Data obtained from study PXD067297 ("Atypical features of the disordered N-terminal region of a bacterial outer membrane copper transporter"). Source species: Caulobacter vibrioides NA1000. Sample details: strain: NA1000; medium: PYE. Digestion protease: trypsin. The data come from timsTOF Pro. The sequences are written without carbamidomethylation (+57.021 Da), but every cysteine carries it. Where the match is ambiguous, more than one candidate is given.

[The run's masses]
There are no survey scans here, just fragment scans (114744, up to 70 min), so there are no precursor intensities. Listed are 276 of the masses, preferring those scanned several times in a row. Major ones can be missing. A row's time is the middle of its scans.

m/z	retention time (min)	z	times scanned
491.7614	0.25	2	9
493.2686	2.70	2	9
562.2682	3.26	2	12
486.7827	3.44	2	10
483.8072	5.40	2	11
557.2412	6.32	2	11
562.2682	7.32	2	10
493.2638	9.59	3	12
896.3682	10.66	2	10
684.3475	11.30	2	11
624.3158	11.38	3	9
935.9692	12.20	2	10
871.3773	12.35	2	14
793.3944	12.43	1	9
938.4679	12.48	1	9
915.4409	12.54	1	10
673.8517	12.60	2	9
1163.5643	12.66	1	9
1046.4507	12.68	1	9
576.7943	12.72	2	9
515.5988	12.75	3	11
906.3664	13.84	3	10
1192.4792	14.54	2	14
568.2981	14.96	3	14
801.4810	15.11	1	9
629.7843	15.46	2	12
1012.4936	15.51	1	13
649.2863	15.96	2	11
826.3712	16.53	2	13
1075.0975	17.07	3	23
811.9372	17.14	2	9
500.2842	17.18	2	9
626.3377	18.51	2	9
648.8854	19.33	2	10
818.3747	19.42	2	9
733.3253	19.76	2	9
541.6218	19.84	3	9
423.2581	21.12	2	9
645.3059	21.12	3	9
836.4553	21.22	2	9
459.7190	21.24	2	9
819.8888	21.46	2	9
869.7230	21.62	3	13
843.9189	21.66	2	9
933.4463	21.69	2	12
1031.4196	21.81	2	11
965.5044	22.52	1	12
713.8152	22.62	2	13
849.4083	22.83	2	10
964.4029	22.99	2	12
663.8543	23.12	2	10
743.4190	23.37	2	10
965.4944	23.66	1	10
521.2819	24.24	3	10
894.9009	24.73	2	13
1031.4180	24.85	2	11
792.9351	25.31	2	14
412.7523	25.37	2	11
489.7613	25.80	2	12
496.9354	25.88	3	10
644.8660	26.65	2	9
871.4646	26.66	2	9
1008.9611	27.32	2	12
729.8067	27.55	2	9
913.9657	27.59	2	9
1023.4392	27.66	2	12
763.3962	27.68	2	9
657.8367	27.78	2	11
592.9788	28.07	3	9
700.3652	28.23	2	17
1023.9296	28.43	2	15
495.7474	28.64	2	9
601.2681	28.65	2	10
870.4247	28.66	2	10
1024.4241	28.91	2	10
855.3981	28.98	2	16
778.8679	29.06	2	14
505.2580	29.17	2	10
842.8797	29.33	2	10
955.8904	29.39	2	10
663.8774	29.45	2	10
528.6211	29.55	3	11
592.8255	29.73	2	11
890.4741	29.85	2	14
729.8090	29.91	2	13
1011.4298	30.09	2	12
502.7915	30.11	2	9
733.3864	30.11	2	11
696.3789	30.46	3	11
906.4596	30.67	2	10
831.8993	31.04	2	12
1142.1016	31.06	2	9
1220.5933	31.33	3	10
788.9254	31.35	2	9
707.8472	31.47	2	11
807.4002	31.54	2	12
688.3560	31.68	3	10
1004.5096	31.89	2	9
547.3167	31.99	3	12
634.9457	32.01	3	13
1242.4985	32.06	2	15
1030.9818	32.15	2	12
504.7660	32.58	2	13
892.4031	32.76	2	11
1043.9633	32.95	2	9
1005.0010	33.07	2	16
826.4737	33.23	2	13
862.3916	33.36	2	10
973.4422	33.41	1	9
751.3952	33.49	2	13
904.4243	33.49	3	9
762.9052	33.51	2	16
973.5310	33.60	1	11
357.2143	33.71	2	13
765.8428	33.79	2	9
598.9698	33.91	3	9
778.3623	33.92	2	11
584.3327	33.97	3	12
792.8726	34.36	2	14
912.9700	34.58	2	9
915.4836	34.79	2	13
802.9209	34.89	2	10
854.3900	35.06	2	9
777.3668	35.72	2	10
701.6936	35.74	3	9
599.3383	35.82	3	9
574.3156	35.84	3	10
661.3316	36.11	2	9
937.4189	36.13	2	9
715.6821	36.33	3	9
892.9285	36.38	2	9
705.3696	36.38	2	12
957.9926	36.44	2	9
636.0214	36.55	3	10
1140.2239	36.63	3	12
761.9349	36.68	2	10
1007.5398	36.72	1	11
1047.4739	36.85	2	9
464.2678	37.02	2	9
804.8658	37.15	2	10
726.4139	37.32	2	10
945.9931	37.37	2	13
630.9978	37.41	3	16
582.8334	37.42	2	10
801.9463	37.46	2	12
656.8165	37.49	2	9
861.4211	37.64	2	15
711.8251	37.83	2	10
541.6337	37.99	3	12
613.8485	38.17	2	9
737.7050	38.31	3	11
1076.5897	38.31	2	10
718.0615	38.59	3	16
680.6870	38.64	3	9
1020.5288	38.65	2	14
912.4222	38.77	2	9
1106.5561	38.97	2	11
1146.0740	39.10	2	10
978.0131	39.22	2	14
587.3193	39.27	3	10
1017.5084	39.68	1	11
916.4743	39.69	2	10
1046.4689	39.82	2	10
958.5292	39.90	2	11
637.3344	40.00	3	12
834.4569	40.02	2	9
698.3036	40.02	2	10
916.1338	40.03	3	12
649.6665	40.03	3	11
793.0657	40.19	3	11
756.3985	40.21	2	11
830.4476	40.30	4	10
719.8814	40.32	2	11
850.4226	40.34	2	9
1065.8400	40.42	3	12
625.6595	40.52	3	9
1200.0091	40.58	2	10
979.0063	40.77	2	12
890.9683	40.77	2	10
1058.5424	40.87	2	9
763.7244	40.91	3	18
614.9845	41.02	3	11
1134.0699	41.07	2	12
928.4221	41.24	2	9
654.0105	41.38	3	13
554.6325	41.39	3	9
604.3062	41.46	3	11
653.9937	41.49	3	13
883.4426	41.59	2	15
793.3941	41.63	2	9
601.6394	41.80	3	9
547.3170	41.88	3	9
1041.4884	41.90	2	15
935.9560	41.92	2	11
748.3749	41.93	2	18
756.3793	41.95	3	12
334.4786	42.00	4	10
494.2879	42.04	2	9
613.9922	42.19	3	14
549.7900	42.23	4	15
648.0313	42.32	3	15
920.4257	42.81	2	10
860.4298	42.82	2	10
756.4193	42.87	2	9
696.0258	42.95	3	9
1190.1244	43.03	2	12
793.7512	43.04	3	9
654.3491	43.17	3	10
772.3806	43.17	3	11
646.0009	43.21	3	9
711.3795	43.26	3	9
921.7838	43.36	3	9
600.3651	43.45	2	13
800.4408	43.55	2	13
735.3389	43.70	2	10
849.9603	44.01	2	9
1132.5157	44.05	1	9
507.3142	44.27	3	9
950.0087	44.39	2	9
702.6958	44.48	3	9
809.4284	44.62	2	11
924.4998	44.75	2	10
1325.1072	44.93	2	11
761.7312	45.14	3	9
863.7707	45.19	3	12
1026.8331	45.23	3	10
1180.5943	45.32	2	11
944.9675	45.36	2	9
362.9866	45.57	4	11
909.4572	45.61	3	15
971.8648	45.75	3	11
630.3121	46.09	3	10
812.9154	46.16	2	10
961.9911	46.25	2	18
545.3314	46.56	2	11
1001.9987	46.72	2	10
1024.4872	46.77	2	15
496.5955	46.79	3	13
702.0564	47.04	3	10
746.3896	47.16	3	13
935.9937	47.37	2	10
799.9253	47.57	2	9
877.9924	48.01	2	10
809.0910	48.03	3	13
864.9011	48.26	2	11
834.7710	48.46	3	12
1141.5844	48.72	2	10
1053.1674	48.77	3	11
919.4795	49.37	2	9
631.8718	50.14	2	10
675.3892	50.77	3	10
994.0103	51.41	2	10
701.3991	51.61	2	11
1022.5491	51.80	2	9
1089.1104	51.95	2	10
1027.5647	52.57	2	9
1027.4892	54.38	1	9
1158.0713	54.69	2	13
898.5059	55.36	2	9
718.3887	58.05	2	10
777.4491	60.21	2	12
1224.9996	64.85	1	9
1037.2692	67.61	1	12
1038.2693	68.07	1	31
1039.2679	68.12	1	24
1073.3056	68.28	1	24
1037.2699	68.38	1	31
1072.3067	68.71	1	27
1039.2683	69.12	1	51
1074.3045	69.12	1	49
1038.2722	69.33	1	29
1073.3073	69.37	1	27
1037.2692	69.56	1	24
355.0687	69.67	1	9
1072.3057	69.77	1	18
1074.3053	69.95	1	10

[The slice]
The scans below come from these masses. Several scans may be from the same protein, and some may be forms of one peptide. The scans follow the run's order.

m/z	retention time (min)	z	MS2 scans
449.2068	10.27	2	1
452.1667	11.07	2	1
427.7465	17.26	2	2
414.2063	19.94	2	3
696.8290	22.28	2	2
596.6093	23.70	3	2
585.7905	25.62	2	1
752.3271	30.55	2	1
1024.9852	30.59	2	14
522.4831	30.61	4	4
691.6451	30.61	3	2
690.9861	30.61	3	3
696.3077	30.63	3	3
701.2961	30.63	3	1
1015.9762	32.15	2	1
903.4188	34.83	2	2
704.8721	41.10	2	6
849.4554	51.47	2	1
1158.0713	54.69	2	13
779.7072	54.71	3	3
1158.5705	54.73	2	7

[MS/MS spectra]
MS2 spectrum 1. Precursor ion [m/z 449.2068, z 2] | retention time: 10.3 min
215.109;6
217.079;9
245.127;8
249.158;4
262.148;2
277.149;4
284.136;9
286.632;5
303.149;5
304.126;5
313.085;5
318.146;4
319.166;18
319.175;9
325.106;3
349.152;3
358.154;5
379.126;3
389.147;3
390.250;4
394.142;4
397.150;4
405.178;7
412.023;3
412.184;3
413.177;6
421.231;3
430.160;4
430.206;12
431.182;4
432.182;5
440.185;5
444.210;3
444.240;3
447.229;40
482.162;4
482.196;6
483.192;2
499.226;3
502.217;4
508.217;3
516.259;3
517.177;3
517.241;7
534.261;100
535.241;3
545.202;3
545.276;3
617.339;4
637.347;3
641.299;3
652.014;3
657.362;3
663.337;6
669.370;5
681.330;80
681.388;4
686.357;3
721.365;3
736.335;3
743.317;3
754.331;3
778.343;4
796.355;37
Fragment assignments:
y(5): 534.261
y(6): 681.330
y(4): 447.229
y(7): 796.355
y(4)-NH3: 430.206
b(2): 217.079
y(3): 319.175
y(2)-NH3: 245.127
y(5)-NH3: 517.241
y(7)-H2O: 778.343
y(2): 262.148
Leading candidate: TDFSQGSR
Estimated confidence: almost certain
From: TonB-dependent outer membrane receptor ChvT (chvT, A0A0H3CCA6)

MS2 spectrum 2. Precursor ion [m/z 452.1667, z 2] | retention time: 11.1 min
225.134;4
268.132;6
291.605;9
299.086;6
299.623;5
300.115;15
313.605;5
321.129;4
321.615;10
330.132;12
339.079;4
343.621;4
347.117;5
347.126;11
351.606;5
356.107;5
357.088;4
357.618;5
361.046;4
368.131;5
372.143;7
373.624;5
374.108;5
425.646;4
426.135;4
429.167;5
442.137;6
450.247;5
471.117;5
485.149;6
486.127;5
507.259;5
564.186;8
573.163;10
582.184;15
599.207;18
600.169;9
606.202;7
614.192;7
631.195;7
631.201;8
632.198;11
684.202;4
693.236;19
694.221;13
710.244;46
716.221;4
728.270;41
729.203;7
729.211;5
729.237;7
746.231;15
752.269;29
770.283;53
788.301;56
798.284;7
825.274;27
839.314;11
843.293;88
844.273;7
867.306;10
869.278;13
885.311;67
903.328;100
Fragment assignments:
parent: 903.328
y(6): 788.301
y(6)-H2O: 770.283
y(4): 507.259
y(3): 450.247
b(6): 729.211
Leading candidate: DENGFQR with a calcium ion in place of two protons (+37.947 Da) (unlocalised)
Estimated confidence: about even
From: TonB-dependent outer membrane receptor ChvT (chvT, A0A0H3CCA6), if the peptide is right

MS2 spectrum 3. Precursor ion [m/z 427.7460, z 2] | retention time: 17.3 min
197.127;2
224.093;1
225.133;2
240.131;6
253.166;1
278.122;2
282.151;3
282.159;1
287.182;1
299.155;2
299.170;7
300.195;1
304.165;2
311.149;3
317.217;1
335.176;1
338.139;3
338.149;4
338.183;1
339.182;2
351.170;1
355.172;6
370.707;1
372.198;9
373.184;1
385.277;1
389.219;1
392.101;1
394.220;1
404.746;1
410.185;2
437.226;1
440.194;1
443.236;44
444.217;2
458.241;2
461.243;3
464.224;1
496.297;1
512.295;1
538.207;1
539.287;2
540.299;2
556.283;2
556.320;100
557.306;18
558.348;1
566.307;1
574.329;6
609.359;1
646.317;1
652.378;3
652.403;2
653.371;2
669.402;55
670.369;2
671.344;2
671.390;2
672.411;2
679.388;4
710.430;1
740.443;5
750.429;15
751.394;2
Fragment assignments:
y(5): 556.320
y(6): 669.402
y(4): 443.236
y(3): 372.198
b(3): 299.170
y(3)-NH3: 355.172
y(7): 740.443
y(6)-NH3: 652.378
y(5)-NH3: 539.287
Leading candidate: NAILANT(-18.01)R
Estimated confidence: highly likely
From: TonB-dependent outer membrane receptor ChvT (chvT, A0A0H3CCA6)

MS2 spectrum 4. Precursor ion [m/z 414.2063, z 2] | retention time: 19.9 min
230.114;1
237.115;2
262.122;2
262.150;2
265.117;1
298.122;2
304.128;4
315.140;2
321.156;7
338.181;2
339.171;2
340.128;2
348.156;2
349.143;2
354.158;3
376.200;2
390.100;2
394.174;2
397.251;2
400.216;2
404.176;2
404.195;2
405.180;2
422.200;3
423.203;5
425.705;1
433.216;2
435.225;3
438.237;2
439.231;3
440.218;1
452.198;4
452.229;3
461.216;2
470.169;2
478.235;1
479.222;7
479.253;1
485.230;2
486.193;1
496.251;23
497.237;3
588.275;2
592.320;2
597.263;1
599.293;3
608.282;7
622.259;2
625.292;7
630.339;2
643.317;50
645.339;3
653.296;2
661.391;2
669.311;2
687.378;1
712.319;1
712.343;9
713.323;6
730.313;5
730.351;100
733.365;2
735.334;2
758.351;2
Fragment assignments:
y(6): 730.351
y(5): 643.317
y(4): 496.251
y(6)-H2O: 712.343
y(4)-NH3: 479.222
y(2)-NH3: 321.156
y(6)-NH3: 713.323
y(3): 439.231
y(3)-NH3: 422.200
y(2): 338.181
b(6): 653.296
internal-TY: 265.117
y(4)-H2O: 478.235
Leading candidate: PSFGTYR
Estimated confidence: almost certain
From: TonB-dependent outer membrane receptor ChvT (chvT, A0A0H3CCA6)

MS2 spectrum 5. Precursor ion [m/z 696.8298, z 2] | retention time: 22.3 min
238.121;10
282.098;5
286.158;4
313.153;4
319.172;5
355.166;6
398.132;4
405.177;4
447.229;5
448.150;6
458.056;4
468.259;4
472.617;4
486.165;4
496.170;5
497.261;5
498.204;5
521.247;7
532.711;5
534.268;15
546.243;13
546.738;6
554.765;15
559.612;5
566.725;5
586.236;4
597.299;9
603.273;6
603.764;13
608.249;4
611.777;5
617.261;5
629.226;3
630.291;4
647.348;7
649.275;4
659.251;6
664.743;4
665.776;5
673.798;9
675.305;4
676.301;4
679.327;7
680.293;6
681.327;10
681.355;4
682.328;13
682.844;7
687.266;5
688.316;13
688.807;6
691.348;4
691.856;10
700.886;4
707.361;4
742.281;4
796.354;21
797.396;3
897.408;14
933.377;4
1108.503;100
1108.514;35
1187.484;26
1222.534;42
Compared with scan 1, the neutral mass is about 495.25 Da heavier. The peaks in common include that scan's y(3), y(4), y(5), y(6) and y(7).
Fragment assignments:
y(10): 1108.503
y(11): 1222.534
y(7): 796.354
y(5): 534.268
y(10) 2+: 554.765
y(8): 897.408
parent-NH3 2+: 688.316
y(10)-NH3 2+: 546.243
y(6): 681.327
b(6): 597.299
y(11)-NH3 2+: 603.273
y(11) 2+: 611.777
y(4): 447.229
y(3): 319.172
internal-PNT: 313.153
Leading candidate: GLNPNTDFSQGSR
Estimated confidence: almost certain
From: TonB-dependent outer membrane receptor ChvT (chvT, A0A0H3CCA6)

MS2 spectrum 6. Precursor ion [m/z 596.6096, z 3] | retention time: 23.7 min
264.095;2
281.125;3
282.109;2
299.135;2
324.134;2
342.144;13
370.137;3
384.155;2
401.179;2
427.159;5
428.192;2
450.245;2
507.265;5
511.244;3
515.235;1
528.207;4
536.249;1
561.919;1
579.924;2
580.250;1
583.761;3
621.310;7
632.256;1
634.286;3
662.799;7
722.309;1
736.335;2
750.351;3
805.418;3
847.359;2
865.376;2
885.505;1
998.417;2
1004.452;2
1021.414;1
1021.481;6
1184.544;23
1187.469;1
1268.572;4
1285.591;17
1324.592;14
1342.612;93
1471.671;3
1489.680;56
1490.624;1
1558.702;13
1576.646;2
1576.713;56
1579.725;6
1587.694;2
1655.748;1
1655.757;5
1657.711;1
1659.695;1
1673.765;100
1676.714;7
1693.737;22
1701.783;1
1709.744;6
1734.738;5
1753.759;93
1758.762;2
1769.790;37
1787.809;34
Fragment assignments:
y(14): 1673.765
y(11): 1342.612
y(12): 1489.680
y(13): 1576.713
parent: 1787.809
y(9): 1184.544
y(10): 1285.591
y(11)-H2O: 1324.592
y(13)-H2O: 1558.702
y(5): 621.310
y(11)-H2O 2+: 662.799
y(8): 1021.481
y(4): 507.265
y(14)-H2O: 1655.757
y(10)-NH3: 1268.572
y(12)-H2O: 1471.671
b(3)-H2O: 281.125
y(6): 750.351
y(8) 2+: 511.244
b(4)-H2O: 428.192
y(3): 450.245
y(7): 865.376
y(8)-NH3: 1004.452
internal-RDE: 401.179
y(12)-H2O 2+: 736.335
b(3): 299.135
b(3)-NH3: 282.109
internal-TYRD: 536.249
Leading candidate: NPSFGTYRDENGFQR
Estimated confidence: almost certain
From: TonB-dependent outer membrane receptor ChvT (chvT, A0A0H3CCA6)

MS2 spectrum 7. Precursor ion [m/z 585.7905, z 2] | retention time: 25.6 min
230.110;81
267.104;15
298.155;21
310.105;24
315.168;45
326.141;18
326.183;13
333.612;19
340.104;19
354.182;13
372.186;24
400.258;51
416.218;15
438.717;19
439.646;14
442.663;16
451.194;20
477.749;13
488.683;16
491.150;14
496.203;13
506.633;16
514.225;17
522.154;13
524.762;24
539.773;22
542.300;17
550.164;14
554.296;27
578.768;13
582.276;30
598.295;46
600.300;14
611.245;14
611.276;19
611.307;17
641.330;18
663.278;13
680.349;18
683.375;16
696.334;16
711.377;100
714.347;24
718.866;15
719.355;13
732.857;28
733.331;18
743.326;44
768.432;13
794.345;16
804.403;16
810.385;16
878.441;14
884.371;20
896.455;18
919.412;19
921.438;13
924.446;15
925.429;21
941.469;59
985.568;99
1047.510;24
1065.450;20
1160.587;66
Fragment assignments:
y(2): 230.110
b(10): 941.469
b(3): 315.168
y(8): 743.326
b(8): 714.347
y(6)-H2O: 611.276
b(6): 542.300
b(9)-NH3: 810.385
b(8)-H2O: 696.334
b(10)-NH3: 924.446
Leading candidate: VTNIGGDGLNPN
Estimated confidence: about even
From: TonB-dependent outer membrane receptor ChvT (chvT, A0A0H3CCA6), if the peptide is right

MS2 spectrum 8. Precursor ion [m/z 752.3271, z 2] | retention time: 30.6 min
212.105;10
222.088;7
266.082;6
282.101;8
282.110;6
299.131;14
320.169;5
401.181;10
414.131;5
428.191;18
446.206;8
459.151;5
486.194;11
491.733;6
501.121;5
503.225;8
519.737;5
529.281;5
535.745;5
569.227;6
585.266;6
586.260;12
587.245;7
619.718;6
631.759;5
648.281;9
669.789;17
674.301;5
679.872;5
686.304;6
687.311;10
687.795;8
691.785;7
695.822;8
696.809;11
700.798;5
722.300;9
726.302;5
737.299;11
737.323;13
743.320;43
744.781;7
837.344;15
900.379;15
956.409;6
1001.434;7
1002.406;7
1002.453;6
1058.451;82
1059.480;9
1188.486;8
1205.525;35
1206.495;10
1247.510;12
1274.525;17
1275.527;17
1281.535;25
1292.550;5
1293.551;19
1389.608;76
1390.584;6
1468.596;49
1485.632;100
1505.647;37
Relative to scan 6, this peptide measures about 284.17 Da lighter. Recurring here: scan 6's b(3). Shifted by that mass: scan 6's y(8) to 737.323 (y(6) here), y(9) to 900.379 (y(7) here), y(10) to 1001.434 (y(8) here), y(11) to 1058.451 (y(9) here), y(12) to 1205.525 (y(10) here).
Fragment assignments:
y(9): 1058.451
y(12): 1389.608
parent-H2O 2+: 743.320
y(10): 1205.525
b(11): 1281.535
b(4)-H2O: 428.191
y(11)-NH3: 1275.527
y(11)-H2O: 1274.525
b(12) 2+: 669.789
y(7): 900.379
b(3): 299.131
y(6): 737.323
b(6)-H2O: 586.260
b(5)-NH3: 486.194
b(2): 212.105
internal-RDE: 401.181
b(4): 446.206
b(5): 503.225
y(10)-NH3: 1188.486
b(6)-NH3: 587.245
y(8): 1001.434
b(3)-NH3: 282.110
y(12)-H2O 2+: 686.304
y(11): 1292.550
b(9) 2+: 519.737
Leading candidate: NPSFGTYRDENGF
Estimated confidence: almost certain
From: TonB-dependent outer membrane receptor ChvT (chvT, A0A0H3CCA6)

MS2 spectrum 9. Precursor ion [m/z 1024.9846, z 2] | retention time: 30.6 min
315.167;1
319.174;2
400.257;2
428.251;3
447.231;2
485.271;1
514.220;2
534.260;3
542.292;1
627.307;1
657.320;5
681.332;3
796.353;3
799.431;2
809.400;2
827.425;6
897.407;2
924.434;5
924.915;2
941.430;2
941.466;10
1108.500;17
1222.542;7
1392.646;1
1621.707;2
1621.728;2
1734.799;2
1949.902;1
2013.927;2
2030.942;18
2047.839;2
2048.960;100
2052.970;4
Against scan 5, the neutral mass is about 656.31 Da heavier. Shared peaks include scan 5's y(3), y(4), y(5), y(6), y(7), y(8), y(10) and y(11).
Fragment assignments:
parent: 2048.960
y(10): 1108.500
b(10): 941.466
y(11): 1222.542
b(9): 827.425
b(7): 657.320
b(10)-NH3: 924.434
y(7): 796.353
y(5): 534.260
y(6): 681.332
b(4): 428.251
y(16): 1621.728
a(4): 400.257
y(17): 1734.799
y(18) 2+: 924.915
y(8): 897.407
y(4): 447.231
y(3): 319.174
a(9): 799.431
b(5): 485.271
y(13): 1392.646
b(6): 542.292
y(19): 1949.902
b(3): 315.167
Leading candidate: VTNIGGDGLNPNTDFSQGSR
Estimated confidence: almost certain
From: TonB-dependent outer membrane receptor ChvT (chvT, A0A0H3CCA6)

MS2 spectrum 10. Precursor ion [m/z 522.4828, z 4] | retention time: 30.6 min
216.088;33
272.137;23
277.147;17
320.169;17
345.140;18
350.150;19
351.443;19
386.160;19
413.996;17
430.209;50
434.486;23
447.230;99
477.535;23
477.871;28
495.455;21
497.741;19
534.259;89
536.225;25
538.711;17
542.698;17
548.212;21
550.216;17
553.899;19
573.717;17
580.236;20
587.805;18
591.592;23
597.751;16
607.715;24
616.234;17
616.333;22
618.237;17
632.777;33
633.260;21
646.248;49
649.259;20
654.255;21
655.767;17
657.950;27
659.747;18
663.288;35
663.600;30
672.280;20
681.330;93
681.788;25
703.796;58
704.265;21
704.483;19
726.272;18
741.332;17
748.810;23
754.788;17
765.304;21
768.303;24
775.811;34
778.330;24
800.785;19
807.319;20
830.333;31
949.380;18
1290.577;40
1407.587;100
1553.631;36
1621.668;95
Fragment assignments:
y(4): 447.230
y(6): 681.330
y(5): 534.259
y(4)-NH3: 430.209
b(15): 1553.631
y(16) 2+: 830.333
y(10) 2+: 573.717
Leading candidate: VTNIGGDGLNPNTDFSQGSR + a calcium ion in place of two protons (+37.947 Da) (site open)
Estimated confidence: about even
From: TonB-dependent outer membrane receptor ChvT (chvT, A0A0H3CCA6), if the peptide is right

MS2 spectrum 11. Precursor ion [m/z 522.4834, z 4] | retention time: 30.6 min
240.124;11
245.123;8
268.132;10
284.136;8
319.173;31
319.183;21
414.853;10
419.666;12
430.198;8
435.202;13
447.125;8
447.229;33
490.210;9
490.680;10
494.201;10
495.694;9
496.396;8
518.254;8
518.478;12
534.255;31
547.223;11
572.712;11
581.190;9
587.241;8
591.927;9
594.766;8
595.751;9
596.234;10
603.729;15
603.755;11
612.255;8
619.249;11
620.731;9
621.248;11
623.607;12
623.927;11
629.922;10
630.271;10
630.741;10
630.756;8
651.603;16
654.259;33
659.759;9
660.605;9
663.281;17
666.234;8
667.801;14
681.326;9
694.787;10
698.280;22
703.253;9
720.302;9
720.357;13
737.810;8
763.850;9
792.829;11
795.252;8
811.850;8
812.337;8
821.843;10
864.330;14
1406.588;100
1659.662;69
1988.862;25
Fragment assignments:
b(14): 1406.588
y(16): 1659.662
y(4): 447.229
y(5): 534.255
y(3): 319.173
y(15)-H2O 2+: 792.829
y(6): 681.326
y(2)-NH3: 245.123
y(4)-NH3: 430.198
Leading candidate: VTNIGGDGLNPNTDFSQGSR and a calcium ion in place of two protons (+37.947 Da), position not fixed by the fragments
Estimated confidence: about even
From: TonB-dependent outer membrane receptor ChvT (chvT, A0A0H3CCA6), if the peptide is right

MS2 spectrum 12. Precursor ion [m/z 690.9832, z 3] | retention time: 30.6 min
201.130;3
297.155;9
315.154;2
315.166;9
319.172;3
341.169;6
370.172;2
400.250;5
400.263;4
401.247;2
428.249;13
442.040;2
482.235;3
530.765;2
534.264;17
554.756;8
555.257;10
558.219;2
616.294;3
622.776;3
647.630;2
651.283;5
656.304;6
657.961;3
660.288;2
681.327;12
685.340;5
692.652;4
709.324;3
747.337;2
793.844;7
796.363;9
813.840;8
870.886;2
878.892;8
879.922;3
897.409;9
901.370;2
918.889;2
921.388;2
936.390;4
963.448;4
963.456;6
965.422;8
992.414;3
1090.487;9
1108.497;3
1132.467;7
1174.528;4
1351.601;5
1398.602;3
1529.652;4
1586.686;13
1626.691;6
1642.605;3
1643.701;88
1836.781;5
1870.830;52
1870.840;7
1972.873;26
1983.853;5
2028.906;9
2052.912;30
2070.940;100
Compared with scan 9, the neutral mass is about 21.97 Da heavier. Recurring here: that scan's b(3), b(4), y(3), y(5), y(6), y(7), y(8) and y(10). Moved by the same mass: that scan's b(10) to 963.448, y(16) to 1643.701.
Fragment assignments:
parent: 2070.940
y(16): 1643.701
y(18): 1870.830
y(5): 534.264
b(4): 428.249
y(15): 1586.686
y(6): 681.327
y(10) 2+ M+1: 555.257
b(3): 315.166
b(3)-H2O: 297.155
y(7): 796.363
y(8): 897.409
y(10)-H2O: 1090.487
y(17) 2+: 878.892
y(16)-NH3 2+: 813.840
y(10) 2+: 554.756
y(15) 2+: 793.844
y(16)-NH3: 1626.691
y(6) 2+: 341.169
b(12): 1174.528
b(10): 963.448
y(14): 1529.652
y(3): 319.172
y(10): 1108.497
y(19) 3+: 657.961
Leading candidate: VTNIGGDGLNPNTDFSQGSR and a sodium ion in place of a proton (+21.982 Da), position not fixed by the fragments
Estimated confidence: highly likely
From: TonB-dependent outer membrane receptor ChvT (chvT, A0A0H3CCA6)

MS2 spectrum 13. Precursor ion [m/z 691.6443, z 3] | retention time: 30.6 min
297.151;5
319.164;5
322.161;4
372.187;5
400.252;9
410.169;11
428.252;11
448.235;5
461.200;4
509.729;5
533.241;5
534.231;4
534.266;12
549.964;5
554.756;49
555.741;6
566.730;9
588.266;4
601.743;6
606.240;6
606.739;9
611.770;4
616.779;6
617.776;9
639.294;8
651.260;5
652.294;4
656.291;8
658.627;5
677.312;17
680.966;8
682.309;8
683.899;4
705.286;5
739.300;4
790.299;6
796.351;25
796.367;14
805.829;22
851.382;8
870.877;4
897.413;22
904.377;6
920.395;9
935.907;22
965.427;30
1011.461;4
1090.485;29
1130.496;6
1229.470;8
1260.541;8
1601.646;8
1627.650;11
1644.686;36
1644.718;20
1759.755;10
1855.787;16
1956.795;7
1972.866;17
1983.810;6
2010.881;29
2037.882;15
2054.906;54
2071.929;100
Fragment assignments:
y(10) 2+: 554.756
b(10): 965.427
y(10)-H2O: 1090.485
y(7): 796.351
y(8): 897.413
y(18)-NH3: 1855.787
y(5): 534.266
b(4): 428.252
y(16)-H2O: 1627.650
b(9): 851.382
b(13)-NH3: 1260.541
y(19)-NH3: 1956.795
y(19) 3+: 658.627
b(3)-H2O: 297.151
y(11) 2+: 611.770
y(17)-H2O 2+: 870.877
y(9): 1011.461
Leading candidate: VTNIGGDGLNPNTDFSQGSR, carrying an aluminium ion in place of three protons (+23.958 Da) at an undetermined site
Estimated confidence: about even
From: TonB-dependent outer membrane receptor ChvT (chvT, A0A0H3CCA6), if the peptide is right

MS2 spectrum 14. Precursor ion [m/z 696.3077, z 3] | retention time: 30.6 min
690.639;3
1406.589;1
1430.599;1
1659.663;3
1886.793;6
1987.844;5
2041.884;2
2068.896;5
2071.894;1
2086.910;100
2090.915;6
Fragment assignments:
parent: 2086.910
y(18): 1886.793
y(19): 1987.844
y(16): 1659.663
parent-NH3 3+: 690.639
b(14): 1406.589
Leading candidate: VTNIGGDGLNPNTDFSQGSR with a calcium ion in place of two protons (+37.947 Da); the site is not settled
Estimated confidence: about even
From: TonB-dependent outer membrane receptor ChvT (chvT, A0A0H3CCA6), if the peptide is right

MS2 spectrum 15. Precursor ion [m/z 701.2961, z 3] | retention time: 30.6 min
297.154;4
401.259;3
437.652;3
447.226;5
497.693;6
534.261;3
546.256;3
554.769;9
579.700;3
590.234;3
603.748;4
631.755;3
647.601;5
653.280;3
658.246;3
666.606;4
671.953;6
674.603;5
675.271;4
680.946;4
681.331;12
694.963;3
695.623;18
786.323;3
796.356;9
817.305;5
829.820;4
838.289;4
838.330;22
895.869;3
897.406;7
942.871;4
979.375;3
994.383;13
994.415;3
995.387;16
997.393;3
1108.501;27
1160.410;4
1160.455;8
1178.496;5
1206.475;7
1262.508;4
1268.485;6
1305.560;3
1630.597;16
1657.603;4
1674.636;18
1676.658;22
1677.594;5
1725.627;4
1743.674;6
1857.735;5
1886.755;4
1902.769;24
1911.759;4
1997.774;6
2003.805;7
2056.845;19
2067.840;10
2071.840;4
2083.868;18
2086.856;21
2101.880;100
Fragment assignments:
parent: 2101.880
y(10): 1108.501
parent-NH3 3+: 695.623
y(16): 1674.636
b(10) M+1: 995.387
b(10): 994.383
y(6): 681.331
y(7): 796.356
y(8): 897.406
y(4): 447.226
y(16)-NH3: 1657.603
y(18)-NH3 2+: 942.871
b(3)-H2O: 297.154
y(5): 534.261
y(9)-NH3: 994.415
Leading candidate: VTNIGGDGLNPNTDFSQGSR plus an iron(III) ion in place of three protons (+52.911 Da), site not determined
Estimated confidence: about even
From: TonB-dependent outer membrane receptor ChvT (chvT, A0A0H3CCA6), if the peptide is right

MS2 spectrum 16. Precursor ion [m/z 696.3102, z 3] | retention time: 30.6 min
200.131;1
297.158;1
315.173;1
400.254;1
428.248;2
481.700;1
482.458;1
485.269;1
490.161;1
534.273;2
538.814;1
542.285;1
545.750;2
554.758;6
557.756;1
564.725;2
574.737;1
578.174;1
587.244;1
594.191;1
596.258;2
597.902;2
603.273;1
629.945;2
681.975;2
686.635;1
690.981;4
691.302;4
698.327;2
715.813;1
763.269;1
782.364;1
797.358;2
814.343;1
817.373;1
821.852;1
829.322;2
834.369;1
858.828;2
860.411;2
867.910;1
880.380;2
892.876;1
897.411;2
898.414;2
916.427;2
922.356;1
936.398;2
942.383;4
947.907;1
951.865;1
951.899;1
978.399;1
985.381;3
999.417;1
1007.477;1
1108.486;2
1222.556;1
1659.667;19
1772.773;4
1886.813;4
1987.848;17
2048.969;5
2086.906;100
Relative to scan 9, the neutral mass is about 37.95 Da heavier. Recurring here: that scan's b(4), b(5), b(6), y(5), y(8), y(10) and y(11). Moved by the same mass: scan 9's y(16) to 1659.667, y(17) to 1772.773, y(19) to 1987.848.
Fragment assignments:
y(16): 1659.667
y(19): 1987.848
y(10) 2+: 554.758
y(17): 1772.773
y(18): 1886.813
y(8)-NH3: 880.380
y(8) M+1: 898.414
b(4): 428.248
y(8): 897.411
y(10): 1108.486
y(10)-H2O 2+: 545.750
y(5): 534.273
b(3)-H2O: 297.158
b(6): 542.285
a(4): 400.254
y(11): 1222.556
y(11)-NH3 2+: 603.273
b(5): 485.269
Leading candidate: VTNIGGDGLNPNTDFSQGSR + a potassium ion in place of a proton (+37.956 Da) (site open)
Estimated confidence: highly likely
From: TonB-dependent outer membrane receptor ChvT (chvT, A0A0H3CCA6)

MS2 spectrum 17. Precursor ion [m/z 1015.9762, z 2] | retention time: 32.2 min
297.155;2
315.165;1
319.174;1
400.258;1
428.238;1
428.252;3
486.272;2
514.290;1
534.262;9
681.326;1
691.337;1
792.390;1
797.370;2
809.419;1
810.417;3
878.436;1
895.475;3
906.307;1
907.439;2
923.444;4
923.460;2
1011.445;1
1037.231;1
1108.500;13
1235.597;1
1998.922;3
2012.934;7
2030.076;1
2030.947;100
Fragment assignments:
parent: 2030.947
y(10): 1108.500
y(5): 534.262
b(4): 428.252
b(10): 923.460
b(3)-H2O: 297.155
b(3): 315.165
y(9): 1011.445
y(3): 319.174
b(9)-NH3: 792.390
a(4): 400.258
b(9): 809.419
b(13): 1235.597
y(6): 681.326
Leading candidate: VTNIGGD(-18.01)GLNPNTDFSQGSR
Estimated confidence: less likely
From: TonB-dependent outer membrane receptor ChvT (chvT, A0A0H3CCA6), if the peptide is right

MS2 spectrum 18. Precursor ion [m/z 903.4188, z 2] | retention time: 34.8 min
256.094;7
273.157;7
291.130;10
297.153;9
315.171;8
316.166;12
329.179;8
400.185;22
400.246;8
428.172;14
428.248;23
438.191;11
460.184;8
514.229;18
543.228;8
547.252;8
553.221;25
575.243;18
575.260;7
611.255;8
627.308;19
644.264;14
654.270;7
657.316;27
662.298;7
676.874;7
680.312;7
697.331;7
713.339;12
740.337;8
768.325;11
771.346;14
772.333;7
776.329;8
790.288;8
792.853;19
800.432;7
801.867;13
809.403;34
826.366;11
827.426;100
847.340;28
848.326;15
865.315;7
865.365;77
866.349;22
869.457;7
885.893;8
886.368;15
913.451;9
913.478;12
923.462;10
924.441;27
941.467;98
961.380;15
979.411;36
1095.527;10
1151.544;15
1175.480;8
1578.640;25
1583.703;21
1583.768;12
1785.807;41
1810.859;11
Against scan 9, the neutral mass is about 243.13 Da lighter. Shared peaks include scan 9's b(3), b(4), b(7), b(9) and b(10). Moved by the same mass: scan 9's y(5) to 291.130 (y(3) here), y(6) to 438.191 (y(4) here), y(7) to 553.221 (y(5) here), y(8) to 654.270 (y(6) here), y(10) to 865.365 (y(8) here).
Fragment assignments:
b(9): 827.426
b(10): 941.467
y(8): 865.365
y(9): 979.411
b(9)-H2O: 809.403
b(7): 657.316
b(10)-NH3: 924.441
y(5): 553.221
b(4): 428.248
internal-PNTDF: 575.243
y(8)-NH3: 848.326
y(7): 768.325
y(4): 438.191
y(3): 291.130
b(10)-H2O: 923.462
b(3)-H2O: 297.153
internal-TNI: 329.179
b(3): 315.171
y(6): 654.270
Leading candidate: VTNIGGDGLNPNTDFSQG
Estimated confidence: almost certain
From: TonB-dependent outer membrane receptor ChvT (chvT, A0A0H3CCA6)

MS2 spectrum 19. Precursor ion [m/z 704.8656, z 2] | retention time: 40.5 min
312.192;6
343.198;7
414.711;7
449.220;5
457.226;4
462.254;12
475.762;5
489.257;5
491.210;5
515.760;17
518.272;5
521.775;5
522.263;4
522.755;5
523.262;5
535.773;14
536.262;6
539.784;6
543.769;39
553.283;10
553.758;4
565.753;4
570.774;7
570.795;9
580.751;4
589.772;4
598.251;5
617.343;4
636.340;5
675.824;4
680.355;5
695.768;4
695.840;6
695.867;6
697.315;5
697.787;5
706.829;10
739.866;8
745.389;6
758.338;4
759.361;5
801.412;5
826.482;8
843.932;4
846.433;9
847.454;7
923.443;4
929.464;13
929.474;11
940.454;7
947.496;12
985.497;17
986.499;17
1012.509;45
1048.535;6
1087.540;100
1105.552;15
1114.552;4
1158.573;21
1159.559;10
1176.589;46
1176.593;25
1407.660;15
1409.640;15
Fragment assignments:
b(11)-H2O: 1087.540
b(12): 1176.589
b(12)-H2O: 1158.573
b(11): 1105.552
y(5): 462.254
b(9): 947.496
b(9)-H2O: 929.474
b(12)-NH3: 1159.559
b(8): 846.433
y(4)-H2O: 343.198
b(10): 1048.535
b(7): 745.389
parent-H2O 2+: 695.867
b(3): 312.192
Leading candidate: TPITAFNTTTGAIT
Estimated confidence: almost certain
From: TonB-dependent outer membrane receptor ChvT (chvT, A0A0H3CCA6)

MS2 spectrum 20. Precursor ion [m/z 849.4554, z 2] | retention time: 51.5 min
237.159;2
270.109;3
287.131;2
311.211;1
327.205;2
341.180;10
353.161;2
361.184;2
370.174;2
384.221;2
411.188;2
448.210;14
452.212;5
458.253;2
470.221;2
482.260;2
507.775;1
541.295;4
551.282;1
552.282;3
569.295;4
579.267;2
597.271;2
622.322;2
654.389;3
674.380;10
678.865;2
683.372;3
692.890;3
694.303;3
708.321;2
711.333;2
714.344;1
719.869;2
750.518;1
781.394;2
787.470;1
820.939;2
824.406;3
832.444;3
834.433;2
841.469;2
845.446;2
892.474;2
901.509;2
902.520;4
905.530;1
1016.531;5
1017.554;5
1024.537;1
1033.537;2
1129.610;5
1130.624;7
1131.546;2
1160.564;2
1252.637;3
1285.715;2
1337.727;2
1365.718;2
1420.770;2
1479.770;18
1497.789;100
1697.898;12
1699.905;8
Fragment assignments:
y(14): 1497.789
y(14)-H2O: 1479.770
y(4): 448.210
parent: 1697.898
y(6): 674.380
y(9): 1016.531
y(10): 1129.610
b(5)-H2O: 452.212
b(6): 569.295
a(6): 541.295
internal-PDG: 270.109
y(3): 361.184
y(8): 901.509
y(12): 1285.715
b(5): 470.221
b(13): 1337.727
internal-PDGVL: 482.260
b(6)-H2O: 551.282
y(7): 787.470
b(10): 1024.537
Leading candidate: SLPDGVLDNILISDAR
Estimated confidence: almost certain
From: TonB-dependent outer membrane receptor ChvT (chvT, A0A0H3CCA6)

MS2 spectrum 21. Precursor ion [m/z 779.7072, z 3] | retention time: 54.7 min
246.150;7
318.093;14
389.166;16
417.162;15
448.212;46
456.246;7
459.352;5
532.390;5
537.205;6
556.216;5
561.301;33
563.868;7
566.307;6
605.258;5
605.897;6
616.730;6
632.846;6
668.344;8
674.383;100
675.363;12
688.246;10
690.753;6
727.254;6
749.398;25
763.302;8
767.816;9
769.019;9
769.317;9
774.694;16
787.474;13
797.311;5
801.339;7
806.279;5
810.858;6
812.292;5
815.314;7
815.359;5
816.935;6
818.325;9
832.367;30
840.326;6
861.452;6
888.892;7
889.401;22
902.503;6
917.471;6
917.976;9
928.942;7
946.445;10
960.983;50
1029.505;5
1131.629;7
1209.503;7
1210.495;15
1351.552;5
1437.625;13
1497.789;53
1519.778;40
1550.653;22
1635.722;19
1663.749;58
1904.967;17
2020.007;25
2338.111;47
Fragment assignments: no ion series assigned
Leading candidate: unassigned

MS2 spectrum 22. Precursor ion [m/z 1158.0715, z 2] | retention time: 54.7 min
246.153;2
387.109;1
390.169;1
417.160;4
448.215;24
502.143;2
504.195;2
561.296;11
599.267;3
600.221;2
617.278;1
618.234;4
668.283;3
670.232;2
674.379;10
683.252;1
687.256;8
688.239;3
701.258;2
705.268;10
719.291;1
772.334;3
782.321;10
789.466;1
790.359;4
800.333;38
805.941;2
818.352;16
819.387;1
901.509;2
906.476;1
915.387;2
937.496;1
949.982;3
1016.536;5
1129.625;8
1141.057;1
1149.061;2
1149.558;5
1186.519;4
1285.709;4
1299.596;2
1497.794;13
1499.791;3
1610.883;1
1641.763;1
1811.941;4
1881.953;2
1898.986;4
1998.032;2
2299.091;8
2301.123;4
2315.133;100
Relative to scan 20, this peptide measures about 617.23 Da heavier. Shared peaks include that scan's y(4), y(6), y(8), y(9), y(10), y(12) and y(14). Shifted by that mass: that scan's b(6) to 1186.519 (b(12) here), b(10) to 1641.763 (b(16) here).
Fragment assignments:
parent: 2315.133
b(8)-H2O: 800.333
y(4): 448.215
b(8): 818.352
y(14): 1497.794
y(5): 561.296
y(6): 674.379
b(7): 705.268
b(7)-H2O: 687.256
y(10): 1129.625
parent-NH3 2+: 1149.558
y(9): 1016.536
a(8): 790.359
y(18): 1898.986
b(4): 417.160
b(12): 1186.519
b(6): 618.234
y(17): 1811.941
y(12): 1285.709
b(7)-NH3: 688.239
y(18) 2+: 949.982
y(8): 901.509
b(5): 504.195
b(6)-H2O: 600.221
b(13): 1299.596
b(9): 915.387
y(18)-NH3: 1881.953
y(15) 2+: 805.941
y(2): 246.153
y(19): 1998.032
parent-H2O 2+: 1149.061
y(15): 1610.883
b(16): 1641.763
y(17) 2+: 906.476
Leading candidate: DSDVSNSLPDGVLDNILISDAR
Estimated confidence: almost certain
From: TonB-dependent outer membrane receptor ChvT (chvT, A0A0H3CCA6)

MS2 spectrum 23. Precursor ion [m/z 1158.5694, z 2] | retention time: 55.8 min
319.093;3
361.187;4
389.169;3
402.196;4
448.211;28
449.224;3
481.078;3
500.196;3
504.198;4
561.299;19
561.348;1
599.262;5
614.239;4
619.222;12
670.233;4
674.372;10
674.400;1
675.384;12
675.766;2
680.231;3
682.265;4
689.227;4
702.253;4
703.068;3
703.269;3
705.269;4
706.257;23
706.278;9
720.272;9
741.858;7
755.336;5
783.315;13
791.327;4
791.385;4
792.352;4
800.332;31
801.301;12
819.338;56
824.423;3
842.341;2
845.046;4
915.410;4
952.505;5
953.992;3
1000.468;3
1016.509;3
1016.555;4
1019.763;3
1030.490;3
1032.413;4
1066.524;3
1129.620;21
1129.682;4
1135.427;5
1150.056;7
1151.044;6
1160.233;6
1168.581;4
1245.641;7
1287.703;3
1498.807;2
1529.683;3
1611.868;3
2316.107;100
Against scan 22, the neutral mass is about 1.00 Da heavier. Shared peaks include that scan's b(5), y(4), y(5), y(6), y(9) and y(10). Moved by the same mass: scan 22's b(6) to 619.222, b(7) to 706.257, b(8) to 819.338.
Fragment assignments:
b(8): 819.338
y(4): 448.211
b(7): 706.257
y(10): 1129.620
y(5): 561.299
b(6): 619.222
y(6): 674.372
parent-NH3 2+: 1150.056
b(5): 504.198
y(3): 361.187
y(9): 1016.555
b(7)-NH3: 689.227
b(15): 1529.683
internal-SDVS: 389.169
Leading candidate: DSDVSN(+0.98)SLPDGVLDNILISDAR
Estimated confidence: highly likely
From: TonB-dependent outer membrane receptor ChvT (chvT, A0A0H3CCA6)

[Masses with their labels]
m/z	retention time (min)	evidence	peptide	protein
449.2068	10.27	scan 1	TDFSQGSR	chvT
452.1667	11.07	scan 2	DENGFQR with a calcium ion in place of two protons (+37.947 Da) (unlocalised) (only a guess)	chvT, if the peptide is right
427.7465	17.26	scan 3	NAILANT(-18.01)R	chvT
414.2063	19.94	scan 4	PSFGTYR	chvT
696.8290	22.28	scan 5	GLNPNTDFSQGSR	chvT
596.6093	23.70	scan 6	NPSFGTYRDENGFQR	chvT
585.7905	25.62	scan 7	VTNIGGDGLNPN (uncertain)	chvT, if the peptide is right
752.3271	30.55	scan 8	NPSFGTYRDENGF	chvT
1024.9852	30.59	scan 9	VTNIGGDGLNPNTDFSQGSR	chvT
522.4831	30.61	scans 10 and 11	VTNIGGDGLNPNTDFSQGSR with a calcium ion in place of two protons (+37.947 Da) (unlocalised) (only a guess)	chvT, if the peptide is right
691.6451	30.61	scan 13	VTNIGGDGLNPNTDFSQGSR with an aluminium ion in place of three protons (+23.958 Da) (unlocalised) (only a guess)	chvT, if the peptide is right
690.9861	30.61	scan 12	VTNIGGDGLNPNTDFSQGSR with a sodium ion in place of a proton (+21.982 Da); the site is not settled	chvT
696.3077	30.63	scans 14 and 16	VTNIGGDGLNPNTDFSQGSR with a potassium ion in place of a proton (+37.956 Da); the site is not settled	chvT
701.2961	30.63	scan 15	VTNIGGDGLNPNTDFSQGSR with an iron(III) ion in place of three protons (+52.911 Da); the site is not settled (only a guess)	chvT, if the peptide is right
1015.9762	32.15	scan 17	VTNIGGD(-18.01)GLNPNTDFSQGSR (only a guess)	chvT, if the peptide is right
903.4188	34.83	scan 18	VTNIGGDGLNPNTDFSQG	chvT
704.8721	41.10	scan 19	TPITAFNTTTGAIT	chvT
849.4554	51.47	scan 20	SLPDGVLDNILISDAR	chvT
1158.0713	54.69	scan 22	DSDVSNSLPDGVLDNILISDAR	chvT
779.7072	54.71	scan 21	unknown	-
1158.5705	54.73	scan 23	DSDVSN(+0.98)SLPDGVLDNILISDAR	chvT

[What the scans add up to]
- Scans 1, 3, 4, 5, 6, 8, 9, 12, 16, 18, 19, 20, 22 and 23: 11 peptides of TonB-dependent outer membrane receptor ChvT (chvT, A0A0H3CCA6). These scans cover residues 247-268, 330-364 and 443-464 of its 1093 residues. Scans 2, 7, 10, 11, 13, 14, 15 and 17 may belong here too.